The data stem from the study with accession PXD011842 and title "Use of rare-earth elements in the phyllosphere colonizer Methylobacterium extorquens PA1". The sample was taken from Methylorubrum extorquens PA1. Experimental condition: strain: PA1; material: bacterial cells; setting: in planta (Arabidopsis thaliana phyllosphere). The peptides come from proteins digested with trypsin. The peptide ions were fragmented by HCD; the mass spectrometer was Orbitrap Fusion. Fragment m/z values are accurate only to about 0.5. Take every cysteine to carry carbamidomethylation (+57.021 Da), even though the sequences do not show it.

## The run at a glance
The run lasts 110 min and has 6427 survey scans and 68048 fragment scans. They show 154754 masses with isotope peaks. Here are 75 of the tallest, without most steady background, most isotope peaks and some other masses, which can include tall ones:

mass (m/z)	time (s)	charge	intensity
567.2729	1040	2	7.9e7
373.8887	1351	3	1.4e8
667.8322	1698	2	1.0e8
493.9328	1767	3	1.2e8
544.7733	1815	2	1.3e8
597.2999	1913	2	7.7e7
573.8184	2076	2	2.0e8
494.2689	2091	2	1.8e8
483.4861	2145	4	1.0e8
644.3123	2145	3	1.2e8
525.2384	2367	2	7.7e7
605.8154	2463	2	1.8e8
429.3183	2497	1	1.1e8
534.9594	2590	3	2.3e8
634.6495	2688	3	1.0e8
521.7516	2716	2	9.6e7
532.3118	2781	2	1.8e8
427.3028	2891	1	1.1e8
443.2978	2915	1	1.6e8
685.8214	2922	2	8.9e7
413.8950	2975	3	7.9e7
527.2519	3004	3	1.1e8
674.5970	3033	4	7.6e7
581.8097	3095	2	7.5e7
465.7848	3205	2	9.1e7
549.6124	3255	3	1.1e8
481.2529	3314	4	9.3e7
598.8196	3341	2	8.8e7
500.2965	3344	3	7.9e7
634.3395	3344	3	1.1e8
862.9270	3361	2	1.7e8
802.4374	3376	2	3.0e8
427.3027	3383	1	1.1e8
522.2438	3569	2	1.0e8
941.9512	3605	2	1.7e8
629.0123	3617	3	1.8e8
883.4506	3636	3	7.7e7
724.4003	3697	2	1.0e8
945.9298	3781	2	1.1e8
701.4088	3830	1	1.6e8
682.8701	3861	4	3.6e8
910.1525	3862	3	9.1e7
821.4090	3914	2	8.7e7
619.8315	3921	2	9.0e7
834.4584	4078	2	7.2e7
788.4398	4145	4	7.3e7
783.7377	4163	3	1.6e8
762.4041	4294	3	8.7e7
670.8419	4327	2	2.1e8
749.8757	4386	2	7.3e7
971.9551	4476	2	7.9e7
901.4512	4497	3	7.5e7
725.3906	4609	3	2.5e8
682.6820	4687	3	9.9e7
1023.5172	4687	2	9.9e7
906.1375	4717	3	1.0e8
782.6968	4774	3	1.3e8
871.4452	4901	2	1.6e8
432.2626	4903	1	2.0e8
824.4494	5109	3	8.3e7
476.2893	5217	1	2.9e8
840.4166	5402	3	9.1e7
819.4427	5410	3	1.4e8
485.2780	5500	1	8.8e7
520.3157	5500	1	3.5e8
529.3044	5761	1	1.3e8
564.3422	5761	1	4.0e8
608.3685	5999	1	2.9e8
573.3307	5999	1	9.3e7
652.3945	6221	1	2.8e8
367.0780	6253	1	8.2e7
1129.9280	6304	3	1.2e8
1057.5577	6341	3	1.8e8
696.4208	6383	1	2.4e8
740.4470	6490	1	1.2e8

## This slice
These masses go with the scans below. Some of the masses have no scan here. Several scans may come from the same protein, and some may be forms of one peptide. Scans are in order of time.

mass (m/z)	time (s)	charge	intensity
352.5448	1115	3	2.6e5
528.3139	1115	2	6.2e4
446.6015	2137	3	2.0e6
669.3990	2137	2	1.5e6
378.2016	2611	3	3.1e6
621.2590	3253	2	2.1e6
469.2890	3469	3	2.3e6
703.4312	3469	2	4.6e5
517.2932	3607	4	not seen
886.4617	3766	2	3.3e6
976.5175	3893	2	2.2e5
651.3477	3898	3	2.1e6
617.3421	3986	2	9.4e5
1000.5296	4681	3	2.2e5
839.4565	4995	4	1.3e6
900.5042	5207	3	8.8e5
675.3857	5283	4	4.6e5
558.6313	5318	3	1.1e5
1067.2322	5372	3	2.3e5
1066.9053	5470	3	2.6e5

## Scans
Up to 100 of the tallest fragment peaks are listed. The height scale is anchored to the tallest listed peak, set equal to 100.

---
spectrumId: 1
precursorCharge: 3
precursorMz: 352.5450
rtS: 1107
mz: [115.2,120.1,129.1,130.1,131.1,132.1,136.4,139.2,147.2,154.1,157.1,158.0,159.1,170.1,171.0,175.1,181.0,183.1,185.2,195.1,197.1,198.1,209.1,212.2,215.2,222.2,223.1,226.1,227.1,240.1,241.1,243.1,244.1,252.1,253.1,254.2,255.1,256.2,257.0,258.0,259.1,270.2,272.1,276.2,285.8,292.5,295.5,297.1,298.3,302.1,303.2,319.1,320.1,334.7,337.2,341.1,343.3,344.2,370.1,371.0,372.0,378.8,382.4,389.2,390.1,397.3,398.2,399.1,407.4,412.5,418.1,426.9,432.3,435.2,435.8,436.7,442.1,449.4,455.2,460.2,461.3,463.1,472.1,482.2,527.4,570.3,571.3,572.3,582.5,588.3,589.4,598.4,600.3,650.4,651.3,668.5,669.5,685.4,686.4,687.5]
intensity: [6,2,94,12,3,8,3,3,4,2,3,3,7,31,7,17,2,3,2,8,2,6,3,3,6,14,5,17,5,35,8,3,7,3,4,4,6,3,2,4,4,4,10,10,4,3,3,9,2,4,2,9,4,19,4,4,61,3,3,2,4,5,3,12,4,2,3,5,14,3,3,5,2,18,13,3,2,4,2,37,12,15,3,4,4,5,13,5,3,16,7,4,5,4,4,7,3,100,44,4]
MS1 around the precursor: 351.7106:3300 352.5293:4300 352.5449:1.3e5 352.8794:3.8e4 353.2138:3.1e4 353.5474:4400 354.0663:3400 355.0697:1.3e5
Likeliest peptide: IEKPQALTR - near certain, 99%
From: Pyruvate kinase (pyk, A0A1S1P7P5, Methylorubrum extorquens)
Peak assignments:
y1: 175.1
y2: 276.2
y3: 389.2
y3²⁺: 195.1
y4: 460.2
y5: 588.3
y6: 685.4
y7²⁺: 407.4
y7³⁺: 272.1
b2: 243.1
y5-NH3: 571.3
a3 or y6²⁺: 343.3
y3 13C: 390.1
y4 13C: 461.3
y5-NH3 13C: 572.3
y5 13C: 589.4
y6 13C: 686.4

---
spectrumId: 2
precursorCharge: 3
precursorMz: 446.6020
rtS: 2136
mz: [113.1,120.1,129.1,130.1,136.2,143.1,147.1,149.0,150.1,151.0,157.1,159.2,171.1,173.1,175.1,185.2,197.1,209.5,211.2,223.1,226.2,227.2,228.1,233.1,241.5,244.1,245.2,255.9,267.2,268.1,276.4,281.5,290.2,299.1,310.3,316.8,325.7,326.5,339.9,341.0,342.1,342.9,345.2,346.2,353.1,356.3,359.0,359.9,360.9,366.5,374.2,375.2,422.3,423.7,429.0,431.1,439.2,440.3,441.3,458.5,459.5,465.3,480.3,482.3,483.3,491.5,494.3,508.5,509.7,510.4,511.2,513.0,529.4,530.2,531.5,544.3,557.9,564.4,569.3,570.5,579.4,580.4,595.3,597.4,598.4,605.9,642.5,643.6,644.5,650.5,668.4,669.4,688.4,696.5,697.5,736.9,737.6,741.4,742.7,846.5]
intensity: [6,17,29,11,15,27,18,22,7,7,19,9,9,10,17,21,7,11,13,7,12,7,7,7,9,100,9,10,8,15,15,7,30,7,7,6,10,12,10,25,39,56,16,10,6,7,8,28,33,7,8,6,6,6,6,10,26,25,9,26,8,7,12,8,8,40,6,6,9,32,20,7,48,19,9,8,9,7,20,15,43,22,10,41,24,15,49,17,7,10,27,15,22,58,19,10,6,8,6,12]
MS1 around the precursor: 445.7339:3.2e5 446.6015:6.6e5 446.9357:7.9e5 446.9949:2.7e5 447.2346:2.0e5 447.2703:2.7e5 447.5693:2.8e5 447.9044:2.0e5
Likeliest peptide: ARPNASVIALTPK - near certain, 99%
From: Pyruvate kinase (pyk, A0A1S1P7P5, Methylorubrum extorquens)
Peak assignments:
y1: 147.1
y2: 244.1
y3: 345.2
y4: 458.5
y5: 529.4
y6: 642.5
y7: 741.4
b4: 439.2
b5: 510.4
b5²⁺: 255.9
b6: 597.4
b7: 696.5
y2-H2O: 226.2
b4-NH3: 422.3
b6-H2O²⁺: 290.2
y4 13C: 459.5
y5 13C: 530.2
y6 13C: 643.6
b7 13C: 697.5

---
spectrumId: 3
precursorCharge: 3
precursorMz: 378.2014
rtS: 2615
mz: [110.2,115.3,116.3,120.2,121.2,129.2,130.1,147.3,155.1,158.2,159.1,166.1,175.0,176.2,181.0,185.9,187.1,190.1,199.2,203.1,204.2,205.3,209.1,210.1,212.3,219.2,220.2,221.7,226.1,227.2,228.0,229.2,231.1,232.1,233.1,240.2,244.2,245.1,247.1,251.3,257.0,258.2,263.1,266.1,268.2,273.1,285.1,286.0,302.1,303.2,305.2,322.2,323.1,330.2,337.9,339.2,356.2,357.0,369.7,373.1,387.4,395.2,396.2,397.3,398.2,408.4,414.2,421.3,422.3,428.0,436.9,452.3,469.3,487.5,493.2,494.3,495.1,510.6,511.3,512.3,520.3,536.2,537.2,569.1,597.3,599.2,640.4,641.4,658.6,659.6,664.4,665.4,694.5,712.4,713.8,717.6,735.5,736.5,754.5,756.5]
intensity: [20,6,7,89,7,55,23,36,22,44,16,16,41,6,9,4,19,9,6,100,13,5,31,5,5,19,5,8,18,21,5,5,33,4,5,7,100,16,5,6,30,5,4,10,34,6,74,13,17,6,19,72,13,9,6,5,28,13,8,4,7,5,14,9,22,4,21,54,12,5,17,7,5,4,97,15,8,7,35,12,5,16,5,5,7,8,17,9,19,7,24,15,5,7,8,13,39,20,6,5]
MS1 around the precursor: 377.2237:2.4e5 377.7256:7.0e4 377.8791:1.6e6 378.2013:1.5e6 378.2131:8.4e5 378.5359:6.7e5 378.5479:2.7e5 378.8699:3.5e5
Likeliest peptide: LFHAGADVFR - near certain, 99%
From: Pyruvate kinase (pyk, A0A1S1P7P5, Methylorubrum extorquens)
Peak assignments:
y1: 175.0
y2: 322.2
y3: 421.3
y4: 536.2
y6: 664.4
y7: 735.5
y8²⁺: 436.9
b3: 398.2
b4: 469.3
b6: 597.3
b7: 712.4
y2-NH3: 305.2
H immonium: 110.2
F immonium: 120.2
y3 13C: 422.3
y4 13C: 537.2
y7 13C: 736.5

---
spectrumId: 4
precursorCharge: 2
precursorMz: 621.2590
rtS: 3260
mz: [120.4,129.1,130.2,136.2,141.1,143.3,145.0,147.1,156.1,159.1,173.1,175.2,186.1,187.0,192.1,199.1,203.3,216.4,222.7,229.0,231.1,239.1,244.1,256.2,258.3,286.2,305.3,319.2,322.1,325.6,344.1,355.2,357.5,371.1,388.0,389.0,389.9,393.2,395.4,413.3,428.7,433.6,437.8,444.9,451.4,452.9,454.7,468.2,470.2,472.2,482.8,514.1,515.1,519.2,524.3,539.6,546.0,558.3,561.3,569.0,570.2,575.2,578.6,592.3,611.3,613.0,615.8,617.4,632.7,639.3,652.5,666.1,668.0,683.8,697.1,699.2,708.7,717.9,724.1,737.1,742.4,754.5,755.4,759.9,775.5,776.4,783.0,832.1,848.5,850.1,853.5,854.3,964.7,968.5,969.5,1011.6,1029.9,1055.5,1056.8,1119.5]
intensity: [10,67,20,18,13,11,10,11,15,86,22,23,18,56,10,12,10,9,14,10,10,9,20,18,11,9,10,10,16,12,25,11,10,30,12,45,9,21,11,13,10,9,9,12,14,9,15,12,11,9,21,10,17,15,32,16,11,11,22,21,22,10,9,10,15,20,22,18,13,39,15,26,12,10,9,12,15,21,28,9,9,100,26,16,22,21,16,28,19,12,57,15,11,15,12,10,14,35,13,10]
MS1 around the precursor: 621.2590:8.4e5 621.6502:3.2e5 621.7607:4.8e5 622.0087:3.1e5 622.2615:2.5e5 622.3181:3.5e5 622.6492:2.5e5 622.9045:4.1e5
Likeliest peptide: DASDVDDMAFR - near certain, 99%
From: Pyruvate kinase (pyk, A0A1S1P7P5, Methylorubrum extorquens)
Peak assignments:
y1: 175.2
y2: 322.1
y3: 393.2
y4: 524.3
y5: 639.3
y6: 754.5
y7: 853.5
y8: 968.5
y9: 1055.5
b2: 187.0
b4: 389.0
b3-H2O: 256.2
b4-H2O: 371.1
b5-H2O: 470.2
a2: 159.1
b4 13C: 389.9
y6 13C: 755.4
y7 13C: 854.3

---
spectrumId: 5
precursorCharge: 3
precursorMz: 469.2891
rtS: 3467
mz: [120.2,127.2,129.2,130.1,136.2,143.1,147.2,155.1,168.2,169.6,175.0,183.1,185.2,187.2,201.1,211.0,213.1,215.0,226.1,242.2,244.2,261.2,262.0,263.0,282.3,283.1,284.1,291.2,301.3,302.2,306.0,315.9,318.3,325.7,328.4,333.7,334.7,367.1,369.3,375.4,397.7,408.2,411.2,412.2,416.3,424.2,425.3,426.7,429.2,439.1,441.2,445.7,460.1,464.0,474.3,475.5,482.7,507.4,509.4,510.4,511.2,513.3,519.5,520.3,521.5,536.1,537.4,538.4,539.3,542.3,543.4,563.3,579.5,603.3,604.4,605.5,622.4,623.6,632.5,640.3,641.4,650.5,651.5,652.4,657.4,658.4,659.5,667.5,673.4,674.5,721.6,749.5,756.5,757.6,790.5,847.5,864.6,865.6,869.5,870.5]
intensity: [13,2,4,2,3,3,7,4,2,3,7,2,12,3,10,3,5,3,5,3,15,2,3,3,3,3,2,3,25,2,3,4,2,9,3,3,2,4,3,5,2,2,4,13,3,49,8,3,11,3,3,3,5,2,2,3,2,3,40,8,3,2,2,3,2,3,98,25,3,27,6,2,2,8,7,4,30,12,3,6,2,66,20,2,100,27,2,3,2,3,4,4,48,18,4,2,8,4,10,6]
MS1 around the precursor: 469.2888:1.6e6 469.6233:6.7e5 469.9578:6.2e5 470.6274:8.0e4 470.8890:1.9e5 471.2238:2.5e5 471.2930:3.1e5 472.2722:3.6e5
Likeliest peptide: RPIGILVDLQGPK - near certain, 99%
From: Pyruvate kinase (pyk, A0A1S1P7P5, Methylorubrum extorquens)
Peak assignments:
y1: 147.2
y2: 244.2
y3: 301.3
y4: 429.2
y5: 542.3
y6: 657.4
y7: 756.5
y8: 869.5
b4: 424.2
b5: 537.4
b6: 650.5
b6²⁺: 325.7
b7: 749.5
b8: 864.6
y4-NH3: 412.2
a5: 509.4
b4 13C: 425.3
b5 13C: 538.4
y5 13C: 543.4
b6 13C: 651.5
y6 13C: 658.4
y7 13C: 757.6
b8 13C: 865.6
y8 13C: 870.5

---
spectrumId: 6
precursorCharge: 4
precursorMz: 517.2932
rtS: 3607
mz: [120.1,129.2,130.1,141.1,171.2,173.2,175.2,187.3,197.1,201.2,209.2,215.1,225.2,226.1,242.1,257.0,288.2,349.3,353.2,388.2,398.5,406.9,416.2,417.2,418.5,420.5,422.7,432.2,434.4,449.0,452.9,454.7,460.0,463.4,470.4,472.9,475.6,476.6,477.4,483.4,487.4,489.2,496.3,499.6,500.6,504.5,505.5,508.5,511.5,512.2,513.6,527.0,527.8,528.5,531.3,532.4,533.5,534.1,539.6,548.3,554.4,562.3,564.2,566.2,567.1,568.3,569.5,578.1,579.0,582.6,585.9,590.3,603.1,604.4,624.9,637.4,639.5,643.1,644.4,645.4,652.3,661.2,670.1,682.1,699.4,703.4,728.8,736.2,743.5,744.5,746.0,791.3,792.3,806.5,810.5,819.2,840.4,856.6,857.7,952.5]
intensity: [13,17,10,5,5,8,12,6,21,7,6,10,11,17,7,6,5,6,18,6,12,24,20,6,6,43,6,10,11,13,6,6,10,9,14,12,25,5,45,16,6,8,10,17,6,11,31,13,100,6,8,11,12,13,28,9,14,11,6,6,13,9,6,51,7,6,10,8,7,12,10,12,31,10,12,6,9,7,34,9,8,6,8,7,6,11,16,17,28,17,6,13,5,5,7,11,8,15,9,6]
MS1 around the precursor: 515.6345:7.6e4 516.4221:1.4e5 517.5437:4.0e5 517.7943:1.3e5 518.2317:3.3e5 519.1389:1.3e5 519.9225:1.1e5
Likeliest peptide: ELQPQGIHVAHIVIDGAIR - near certain, 99%
From: SDR family oxidoreductase (KEC54_21825, A0AAX3WCK8, Methylorubrum extorquens)
Peak assignments:
y1: 175.2
y2: 288.2
y4: 416.2
y5: 531.3
y6: 644.4
y7: 743.5
y8: 856.6
y11²⁺: 582.6
y14²⁺: 736.2
y16³⁺: 566.2
b2-H2O: 225.2
b3-H2O: 353.2
a2: 215.1
a5: 568.3
y4 13C: 417.2
y5 13C: 532.4
y6 13C: 645.4
y7 13C: 744.5
y8 13C: 857.7

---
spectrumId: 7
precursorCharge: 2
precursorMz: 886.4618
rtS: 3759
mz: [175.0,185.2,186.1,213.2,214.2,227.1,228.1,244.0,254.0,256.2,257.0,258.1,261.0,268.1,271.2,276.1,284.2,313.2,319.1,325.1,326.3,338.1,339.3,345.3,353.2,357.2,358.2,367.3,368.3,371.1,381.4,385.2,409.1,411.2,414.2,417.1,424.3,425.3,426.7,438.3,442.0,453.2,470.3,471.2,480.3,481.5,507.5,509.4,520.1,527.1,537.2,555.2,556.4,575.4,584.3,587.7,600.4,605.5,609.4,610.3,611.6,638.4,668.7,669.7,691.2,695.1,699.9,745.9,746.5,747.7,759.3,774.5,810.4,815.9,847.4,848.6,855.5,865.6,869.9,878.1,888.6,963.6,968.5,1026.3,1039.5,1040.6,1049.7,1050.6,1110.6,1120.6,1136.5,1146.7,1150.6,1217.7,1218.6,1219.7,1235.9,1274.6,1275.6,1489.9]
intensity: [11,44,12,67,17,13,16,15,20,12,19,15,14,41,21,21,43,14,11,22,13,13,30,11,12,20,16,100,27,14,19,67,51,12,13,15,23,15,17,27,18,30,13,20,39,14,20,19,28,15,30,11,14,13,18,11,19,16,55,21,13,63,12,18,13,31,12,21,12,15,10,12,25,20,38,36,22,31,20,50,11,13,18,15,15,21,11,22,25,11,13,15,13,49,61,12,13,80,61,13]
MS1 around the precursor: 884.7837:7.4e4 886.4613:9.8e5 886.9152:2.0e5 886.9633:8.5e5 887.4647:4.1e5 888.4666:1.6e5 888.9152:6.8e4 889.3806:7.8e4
Likeliest peptide: IVATLGPASDTPEMIEK - near certain, 99%
From: Pyruvate kinase (pyk, A0A1S1P7P5, Methylorubrum extorquens)
Peak assignments:
y2: 276.1
y4: 520.1
y6: 746.5
y7: 847.4
y10: 1120.6
y11: 1217.7
y11²⁺: 609.4
y12: 1274.6
b2: 213.2
b3: 284.2
b4: 385.2
b9: 810.4
b4-H2O: 367.3
b5-H2O: 480.3
b6-H2O: 537.2
a2: 185.2
a3: 256.2
a4: 357.2
a5: 470.3
b4-H2O 13C: 368.3
y12 13C: 1275.6

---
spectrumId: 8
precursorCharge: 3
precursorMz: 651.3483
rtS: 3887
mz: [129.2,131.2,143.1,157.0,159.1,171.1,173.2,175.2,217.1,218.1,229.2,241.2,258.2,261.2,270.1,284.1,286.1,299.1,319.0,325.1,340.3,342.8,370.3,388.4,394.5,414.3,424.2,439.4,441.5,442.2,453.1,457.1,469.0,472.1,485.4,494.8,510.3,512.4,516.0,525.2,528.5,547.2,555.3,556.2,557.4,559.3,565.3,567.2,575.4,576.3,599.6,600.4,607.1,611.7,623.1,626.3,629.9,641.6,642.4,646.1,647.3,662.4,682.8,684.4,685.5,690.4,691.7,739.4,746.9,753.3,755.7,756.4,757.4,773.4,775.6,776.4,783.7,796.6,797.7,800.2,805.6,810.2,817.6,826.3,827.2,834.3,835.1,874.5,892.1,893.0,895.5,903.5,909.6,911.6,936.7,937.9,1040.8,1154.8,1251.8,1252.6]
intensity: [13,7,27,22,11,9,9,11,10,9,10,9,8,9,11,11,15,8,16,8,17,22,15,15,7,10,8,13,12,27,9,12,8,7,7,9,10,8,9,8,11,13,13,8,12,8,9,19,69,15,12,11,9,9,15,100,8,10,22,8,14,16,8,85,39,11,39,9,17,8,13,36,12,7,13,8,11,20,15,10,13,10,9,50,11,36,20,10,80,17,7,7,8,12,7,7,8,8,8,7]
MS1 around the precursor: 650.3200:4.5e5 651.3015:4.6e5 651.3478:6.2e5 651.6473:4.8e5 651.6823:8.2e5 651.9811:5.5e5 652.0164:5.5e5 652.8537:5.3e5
Likeliest peptide: GDLGVEMPLEQVPGVQKR - near certain, 99%
From: Pyruvate kinase (pyk, A0A1S1P7P5, Methylorubrum extorquens)
Peak assignments:
y1: 175.2
y6: 684.4
y7: 783.7
y8: 911.6
y11²⁺: 626.3
y12²⁺: 691.7
y14²⁺: 805.6
y15²⁺: 834.3
b2: 173.2
b3: 286.1
b5: 442.2
b4-H2O: 325.1
b5-H2O: 424.2
a3: 258.2
y3-NH3 or a5: 414.3
y6 13C: 685.5

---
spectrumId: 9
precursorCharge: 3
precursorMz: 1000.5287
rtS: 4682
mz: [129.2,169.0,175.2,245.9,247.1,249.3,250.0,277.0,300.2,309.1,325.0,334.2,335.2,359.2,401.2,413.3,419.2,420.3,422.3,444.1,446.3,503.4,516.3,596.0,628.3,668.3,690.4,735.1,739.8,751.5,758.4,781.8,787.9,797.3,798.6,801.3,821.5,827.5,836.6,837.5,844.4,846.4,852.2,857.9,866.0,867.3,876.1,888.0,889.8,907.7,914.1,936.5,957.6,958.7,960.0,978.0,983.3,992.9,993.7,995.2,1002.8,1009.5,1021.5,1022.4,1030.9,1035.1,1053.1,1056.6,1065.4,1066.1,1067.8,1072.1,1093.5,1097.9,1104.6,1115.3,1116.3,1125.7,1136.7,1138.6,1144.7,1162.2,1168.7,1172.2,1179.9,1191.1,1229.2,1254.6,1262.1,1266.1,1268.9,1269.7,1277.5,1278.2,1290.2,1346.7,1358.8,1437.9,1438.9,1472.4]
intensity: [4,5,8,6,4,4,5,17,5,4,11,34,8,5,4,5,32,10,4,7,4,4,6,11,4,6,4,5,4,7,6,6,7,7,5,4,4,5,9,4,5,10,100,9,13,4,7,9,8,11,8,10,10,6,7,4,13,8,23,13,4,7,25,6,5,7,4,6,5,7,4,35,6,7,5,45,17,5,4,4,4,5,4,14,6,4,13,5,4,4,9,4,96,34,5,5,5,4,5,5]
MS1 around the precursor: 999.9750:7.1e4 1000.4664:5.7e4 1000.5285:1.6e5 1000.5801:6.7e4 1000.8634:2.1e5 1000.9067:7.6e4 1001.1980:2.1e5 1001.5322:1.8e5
Likeliest peptide: unassigned

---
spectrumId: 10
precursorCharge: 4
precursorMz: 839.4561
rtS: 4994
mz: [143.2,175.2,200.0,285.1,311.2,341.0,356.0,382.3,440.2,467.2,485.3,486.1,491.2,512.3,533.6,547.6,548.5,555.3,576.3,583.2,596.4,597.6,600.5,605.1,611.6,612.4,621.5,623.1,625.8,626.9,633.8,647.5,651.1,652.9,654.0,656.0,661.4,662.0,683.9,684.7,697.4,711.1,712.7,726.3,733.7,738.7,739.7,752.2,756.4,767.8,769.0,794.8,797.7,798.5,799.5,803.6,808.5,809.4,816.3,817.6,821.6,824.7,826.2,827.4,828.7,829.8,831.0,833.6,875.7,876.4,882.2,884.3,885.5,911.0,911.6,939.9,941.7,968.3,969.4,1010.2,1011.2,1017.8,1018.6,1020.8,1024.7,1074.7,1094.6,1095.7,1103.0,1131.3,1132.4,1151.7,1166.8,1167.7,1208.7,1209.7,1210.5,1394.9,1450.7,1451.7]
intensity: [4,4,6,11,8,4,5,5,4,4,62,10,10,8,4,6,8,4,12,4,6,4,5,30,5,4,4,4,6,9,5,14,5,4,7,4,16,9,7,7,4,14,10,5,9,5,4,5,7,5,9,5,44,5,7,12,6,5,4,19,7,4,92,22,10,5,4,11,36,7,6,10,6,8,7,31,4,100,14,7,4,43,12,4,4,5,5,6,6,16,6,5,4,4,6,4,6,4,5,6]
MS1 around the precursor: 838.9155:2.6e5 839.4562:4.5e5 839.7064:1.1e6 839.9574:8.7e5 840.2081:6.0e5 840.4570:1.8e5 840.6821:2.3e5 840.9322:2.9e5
Likeliest peptide: GAAEGDRVAGPIGGIVGGAVGGAVGGVNGVLGIDPGRR - near certain, 99%
From: Uncharacterized protein (BK022_14800, A0A1S1P2Z8, Methylorubrum extorquens)
Peak assignments:
y1: 175.2
y4: 485.3
y15²⁺: 733.7
y16²⁺: 769.0
y17²⁺: 797.7
y18²⁺: 826.2
y19²⁺: 875.7
y20²⁺: 911.0
y21²⁺: 939.9
y22²⁺: 968.3
y23²⁺: 1017.8
y26²⁺: 1131.3
b3: 200.0
b8: 756.4
b10: 884.3
b11²⁺: 491.2
b12: 1094.6
b13: 1151.7
b13²⁺: 576.3
b14: 1208.7
b14²⁺: 605.1
b15²⁺: 661.4
b16²⁺: 711.1
b19²⁺: 803.6
y4-H2O: 467.2
y21³⁺ or y12²⁺: 626.9
y4 13C: 486.1
b10 13C: 885.5
b14 13C: 1209.7

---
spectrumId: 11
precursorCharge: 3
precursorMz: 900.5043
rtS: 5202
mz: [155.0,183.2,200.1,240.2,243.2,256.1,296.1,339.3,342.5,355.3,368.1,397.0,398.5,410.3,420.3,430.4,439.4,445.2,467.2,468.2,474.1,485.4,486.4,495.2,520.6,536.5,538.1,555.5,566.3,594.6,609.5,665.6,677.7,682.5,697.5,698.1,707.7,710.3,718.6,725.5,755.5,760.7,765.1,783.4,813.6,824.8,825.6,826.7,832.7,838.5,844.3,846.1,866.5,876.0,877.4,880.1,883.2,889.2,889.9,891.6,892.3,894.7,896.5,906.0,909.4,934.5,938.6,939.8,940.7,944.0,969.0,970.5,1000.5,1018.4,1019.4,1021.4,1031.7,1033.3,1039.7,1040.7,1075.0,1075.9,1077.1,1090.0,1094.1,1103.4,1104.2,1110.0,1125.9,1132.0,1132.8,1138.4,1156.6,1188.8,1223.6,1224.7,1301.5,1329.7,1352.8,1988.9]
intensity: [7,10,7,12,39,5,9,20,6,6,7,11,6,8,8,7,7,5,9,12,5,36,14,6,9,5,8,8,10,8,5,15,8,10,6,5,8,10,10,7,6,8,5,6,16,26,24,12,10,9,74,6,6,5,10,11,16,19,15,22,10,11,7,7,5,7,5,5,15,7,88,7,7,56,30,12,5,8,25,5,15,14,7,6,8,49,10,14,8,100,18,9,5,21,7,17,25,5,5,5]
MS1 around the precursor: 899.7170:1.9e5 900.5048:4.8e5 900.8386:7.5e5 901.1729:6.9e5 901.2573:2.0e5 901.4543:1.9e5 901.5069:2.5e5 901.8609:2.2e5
Likeliest peptide: VAGPIGGIVGGAVGGAVGGVN[+0.9840]GVLGIDPGRR - likely, 80%
From: Uncharacterized protein (BK022_14800, A0A1S1P2Z8, Methylorubrum extorquens), if the peptide is right
Peak assignments:
y4: 485.4
y4²⁺: 243.2
y10: 1039.7
y10²⁺: 520.6
y19²⁺: 876.0
y22²⁺: 969.0
y23²⁺: 1018.4
y24²⁺: 1075.0
y25²⁺: 1103.4
y26²⁺: 1132.0
b6: 495.2
b8: 665.6
b23²⁺: 909.4
b28²⁺: 1156.6
y4-NH3: 468.2
y8-NH3: 866.5
y16-H2O²⁺: 760.7
b5-H2O: 420.3
a3: 200.1
a5: 410.3
y4-H2O or a6: 467.2
precursor-H2O³⁺: 894.7
y4 13C: 486.4
y10 13C: 1040.7

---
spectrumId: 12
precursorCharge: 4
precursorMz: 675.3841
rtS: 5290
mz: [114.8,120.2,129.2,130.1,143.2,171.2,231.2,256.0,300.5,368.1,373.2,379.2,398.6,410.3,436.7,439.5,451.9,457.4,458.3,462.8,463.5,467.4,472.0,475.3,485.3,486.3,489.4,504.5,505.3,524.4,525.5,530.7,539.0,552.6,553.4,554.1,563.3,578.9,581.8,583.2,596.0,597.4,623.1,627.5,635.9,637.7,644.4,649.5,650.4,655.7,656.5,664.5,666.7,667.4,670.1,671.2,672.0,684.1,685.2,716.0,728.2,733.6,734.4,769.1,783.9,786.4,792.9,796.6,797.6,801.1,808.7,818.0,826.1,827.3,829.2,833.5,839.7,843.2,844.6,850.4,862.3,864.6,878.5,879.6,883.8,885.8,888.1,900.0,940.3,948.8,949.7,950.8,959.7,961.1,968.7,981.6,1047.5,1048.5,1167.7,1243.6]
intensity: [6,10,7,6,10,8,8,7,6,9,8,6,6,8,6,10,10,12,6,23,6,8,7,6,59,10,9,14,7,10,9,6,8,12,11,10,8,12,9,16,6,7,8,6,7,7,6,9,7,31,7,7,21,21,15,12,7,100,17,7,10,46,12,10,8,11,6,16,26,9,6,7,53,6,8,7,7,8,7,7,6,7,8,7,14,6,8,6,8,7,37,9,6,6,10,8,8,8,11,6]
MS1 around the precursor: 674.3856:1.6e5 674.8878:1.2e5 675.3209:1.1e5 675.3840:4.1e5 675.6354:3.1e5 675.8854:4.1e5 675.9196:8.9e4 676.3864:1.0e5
Against scan 10, the neutral mass is about 656.29 Da lighter. The peaks in common include that scan's y4, y15²⁺, y16²⁺, y17²⁺ and y18²⁺. Moved by the same mass: that scan's b14 to 552.6 (b7 here).
Likeliest peptide: VAGPIGGIVGGAVGGAVGGVNGVLGIDPGRR - very likely, 90%
From: Uncharacterized protein (BK022_14800, A0A1S1P2Z8, Methylorubrum extorquens)
Peak assignments:
y4: 485.3
y8: 883.8
y13²⁺: 655.7
y14²⁺: 684.1
y15²⁺: 733.6
y16²⁺: 769.1
y17²⁺: 797.6
y18²⁺: 826.1
b2: 171.2
b7: 552.6
b11: 878.5
b12: 949.7
a2: 143.2
y4-H2O or a6: 467.4
y4 13C: 486.3
b12 13C: 950.8

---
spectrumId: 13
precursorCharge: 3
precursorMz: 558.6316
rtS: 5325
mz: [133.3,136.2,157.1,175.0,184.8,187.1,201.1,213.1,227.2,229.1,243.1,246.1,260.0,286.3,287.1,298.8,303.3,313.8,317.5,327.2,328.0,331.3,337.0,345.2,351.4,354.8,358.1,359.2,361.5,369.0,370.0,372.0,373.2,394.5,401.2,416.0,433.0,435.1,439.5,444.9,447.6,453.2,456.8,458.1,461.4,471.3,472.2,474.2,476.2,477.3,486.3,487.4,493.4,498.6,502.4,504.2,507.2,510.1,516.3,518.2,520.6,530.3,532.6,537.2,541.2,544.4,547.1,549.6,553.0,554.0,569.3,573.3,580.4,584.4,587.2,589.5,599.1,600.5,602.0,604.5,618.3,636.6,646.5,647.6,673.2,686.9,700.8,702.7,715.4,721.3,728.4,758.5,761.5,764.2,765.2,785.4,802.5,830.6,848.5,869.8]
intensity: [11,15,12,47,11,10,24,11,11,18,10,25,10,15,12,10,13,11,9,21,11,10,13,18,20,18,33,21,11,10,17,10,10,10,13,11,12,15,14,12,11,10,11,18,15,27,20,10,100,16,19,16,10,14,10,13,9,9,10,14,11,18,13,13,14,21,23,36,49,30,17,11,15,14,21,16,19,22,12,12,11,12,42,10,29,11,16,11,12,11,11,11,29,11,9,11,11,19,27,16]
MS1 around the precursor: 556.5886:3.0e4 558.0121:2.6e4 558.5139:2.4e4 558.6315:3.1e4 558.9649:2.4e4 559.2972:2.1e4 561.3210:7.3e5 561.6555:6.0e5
Likeliest peptide: LDEIIEISDGIMVAR - near certain, 99%
From: Pyruvate kinase (pyk, A0A1S1P7P5, Methylorubrum extorquens)
Peak assignments:
y1: 175.0
y2: 246.1
y3: 345.2
y4: 476.2
y5: 589.5
y6: 646.5
y8: 848.5
b3: 358.1
b4: 471.3
b5: 584.4
a2: 201.1
precursor-H2O³⁺: 553.0
y4 13C: 477.3
y6 13C: 647.6

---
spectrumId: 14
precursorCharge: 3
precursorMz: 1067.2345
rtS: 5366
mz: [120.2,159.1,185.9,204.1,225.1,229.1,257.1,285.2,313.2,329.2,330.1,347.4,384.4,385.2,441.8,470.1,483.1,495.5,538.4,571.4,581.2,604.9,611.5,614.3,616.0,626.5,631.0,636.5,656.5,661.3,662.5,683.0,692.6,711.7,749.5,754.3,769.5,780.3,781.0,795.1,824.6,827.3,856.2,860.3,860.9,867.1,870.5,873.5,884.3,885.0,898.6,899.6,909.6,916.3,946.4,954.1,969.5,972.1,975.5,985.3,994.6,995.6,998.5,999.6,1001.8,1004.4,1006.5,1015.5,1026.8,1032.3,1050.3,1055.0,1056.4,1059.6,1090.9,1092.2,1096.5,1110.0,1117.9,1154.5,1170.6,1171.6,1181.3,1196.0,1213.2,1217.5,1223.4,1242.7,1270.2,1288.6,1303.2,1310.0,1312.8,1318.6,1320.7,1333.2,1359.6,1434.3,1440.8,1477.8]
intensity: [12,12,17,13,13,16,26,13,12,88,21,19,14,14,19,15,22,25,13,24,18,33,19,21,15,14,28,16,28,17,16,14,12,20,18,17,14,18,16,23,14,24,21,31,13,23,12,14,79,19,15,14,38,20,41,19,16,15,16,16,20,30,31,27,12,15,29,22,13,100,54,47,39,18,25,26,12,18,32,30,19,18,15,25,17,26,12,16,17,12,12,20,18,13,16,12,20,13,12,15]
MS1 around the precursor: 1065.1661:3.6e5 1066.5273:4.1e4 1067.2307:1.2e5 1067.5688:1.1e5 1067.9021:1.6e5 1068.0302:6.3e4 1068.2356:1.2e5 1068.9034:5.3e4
Likeliest peptide: GAAEGDRVAGPIGGIVGGAVGGAVGGVN[+0.9840]GVLGIDPGR - toss-up, 45%
From: Uncharacterized protein (BK022_14800, A0A1S1P2Z8, Methylorubrum extorquens), if the peptide is right
Peak assignments:
y6: 614.3
y10: 998.5
y12: 1154.5
y26²⁺: 1110.0
b10: 884.3
b14²⁺: 604.9
b15²⁺: 661.3
b17: 1477.8
y3 or b4: 329.2

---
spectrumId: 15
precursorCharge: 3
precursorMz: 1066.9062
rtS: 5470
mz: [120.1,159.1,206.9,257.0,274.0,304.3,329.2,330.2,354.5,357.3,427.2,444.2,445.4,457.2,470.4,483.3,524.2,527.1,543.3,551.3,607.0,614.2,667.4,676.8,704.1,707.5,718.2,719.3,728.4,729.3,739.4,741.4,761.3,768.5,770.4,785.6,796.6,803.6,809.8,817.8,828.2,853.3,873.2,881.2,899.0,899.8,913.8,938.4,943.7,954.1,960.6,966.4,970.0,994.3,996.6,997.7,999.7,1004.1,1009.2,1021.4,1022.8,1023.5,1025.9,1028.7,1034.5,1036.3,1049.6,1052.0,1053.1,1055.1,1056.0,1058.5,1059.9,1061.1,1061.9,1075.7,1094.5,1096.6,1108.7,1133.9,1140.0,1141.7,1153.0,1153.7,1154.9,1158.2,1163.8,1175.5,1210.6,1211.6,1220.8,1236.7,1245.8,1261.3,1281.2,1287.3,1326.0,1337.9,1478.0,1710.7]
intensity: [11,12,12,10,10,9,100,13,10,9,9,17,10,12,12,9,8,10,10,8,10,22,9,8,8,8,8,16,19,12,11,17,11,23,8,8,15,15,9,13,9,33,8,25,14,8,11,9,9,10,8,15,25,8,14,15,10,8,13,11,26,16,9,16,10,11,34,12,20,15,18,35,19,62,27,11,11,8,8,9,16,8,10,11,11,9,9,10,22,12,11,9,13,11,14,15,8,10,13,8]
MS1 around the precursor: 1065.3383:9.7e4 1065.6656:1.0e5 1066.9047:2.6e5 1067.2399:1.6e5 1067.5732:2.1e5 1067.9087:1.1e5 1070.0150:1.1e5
Against scan 10, the neutral mass is about 156.10 Da lighter. Recurring here: scan 10's b12 and b19²⁺. Shifted by that mass, divided by the ion's charge: scan 10's y26²⁺ to 1053.1 (y25²⁺ here).
Likeliest peptide: GAAEGDRVAGPIGGIVGGAVGGAVGGVNGVLGIDPGR - very likely, 90%
From: Uncharacterized protein (BK022_14800, A0A1S1P2Z8, Methylorubrum extorquens)
Peak assignments:
y4: 444.2
y6: 614.2
y10: 997.7
y11: 1096.6
y12: 1153.7
y13: 1210.6
y25²⁺: 1053.1
y27²⁺: 1158.2
b12: 1094.5
b19²⁺: 803.6
b20²⁺: 853.3
b25²⁺: 1023.5
b26²⁺: 1052.0
b30²⁺: 1236.7
y4-NH3: 427.2
b6-H2O: 483.3
a8: 728.4
y3 or b4: 329.2
b17²⁺ or b8-NH3: 739.4
precursor-H2O³⁺: 1061.1
y13 13C: 1211.6

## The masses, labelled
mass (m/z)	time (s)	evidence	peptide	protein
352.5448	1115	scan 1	IEKPQALTR	pyk
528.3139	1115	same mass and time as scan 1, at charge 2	IEKPQALTR	pyk
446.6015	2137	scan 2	ARPNASVIALTPK	pyk
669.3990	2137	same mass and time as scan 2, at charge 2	ARPNASVIALTPK	pyk
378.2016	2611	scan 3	LFHAGADVFR	pyk
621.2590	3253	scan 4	DASDVDDMAFR	pyk
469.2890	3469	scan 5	RPIGILVDLQGPK	pyk
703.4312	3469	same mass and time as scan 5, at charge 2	RPIGILVDLQGPK	pyk
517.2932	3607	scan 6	ELQPQGIHVAHIVIDGAIR	SDR family oxidoreductase (A0AAX3WCK8)
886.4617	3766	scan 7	IVATLGPASDTPEMIEK	pyk
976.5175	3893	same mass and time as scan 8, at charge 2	GDLGVEMPLEQVPGVQKR	pyk
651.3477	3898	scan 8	GDLGVEMPLEQVPGVQKR	pyk
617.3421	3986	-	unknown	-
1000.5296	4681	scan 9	unknown	-
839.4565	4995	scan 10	GAAEGDRVAGPIGGIVGGAVGGAVGGVNGVLGIDPGRR	Uncharacterized protein (A0A1S1P2Z8)
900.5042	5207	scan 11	VAGPIGGIVGGAVGGAVGGVN[+0.9840]GVLGIDPGRR (uncertain)	Uncharacterized protein (A0A1S1P2Z8), if the peptide is right
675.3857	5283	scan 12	VAGPIGGIVGGAVGGAVGGVNGVLGIDPGRR	Uncharacterized protein (A0A1S1P2Z8)
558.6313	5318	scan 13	LDEIIEISDGIMVAR	pyk
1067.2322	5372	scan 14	GAAEGDRVAGPIGGIVGGAVGGAVGGVN[+0.9840]GVLGIDPGR (only a guess)	Uncharacterized protein (A0A1S1P2Z8), if the peptide is right
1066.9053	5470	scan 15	GAAEGDRVAGPIGGIVGGAVGGAVGGVNGVLGIDPGR	Uncharacterized protein (A0A1S1P2Z8)

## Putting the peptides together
- Scans 1, 2, 3, 4, 5, 7, 8 and 13: 8 peptides of Pyruvate kinase (pyk, A0A1S1P7P5, Methylorubrum extorquens). These scans cover residues 9-35, 62-74, 218-259, 389-401 and 421-431 of its 478 residues.
- Scans 10, 12 and 15: 3 peptides of Uncharacterized protein (BK022_14800, A0A1S1P2Z8, Methylorubrum extorquens). These scans cover residues 34-71 of its 96 residues. Scans 11 and 14 may belong here too.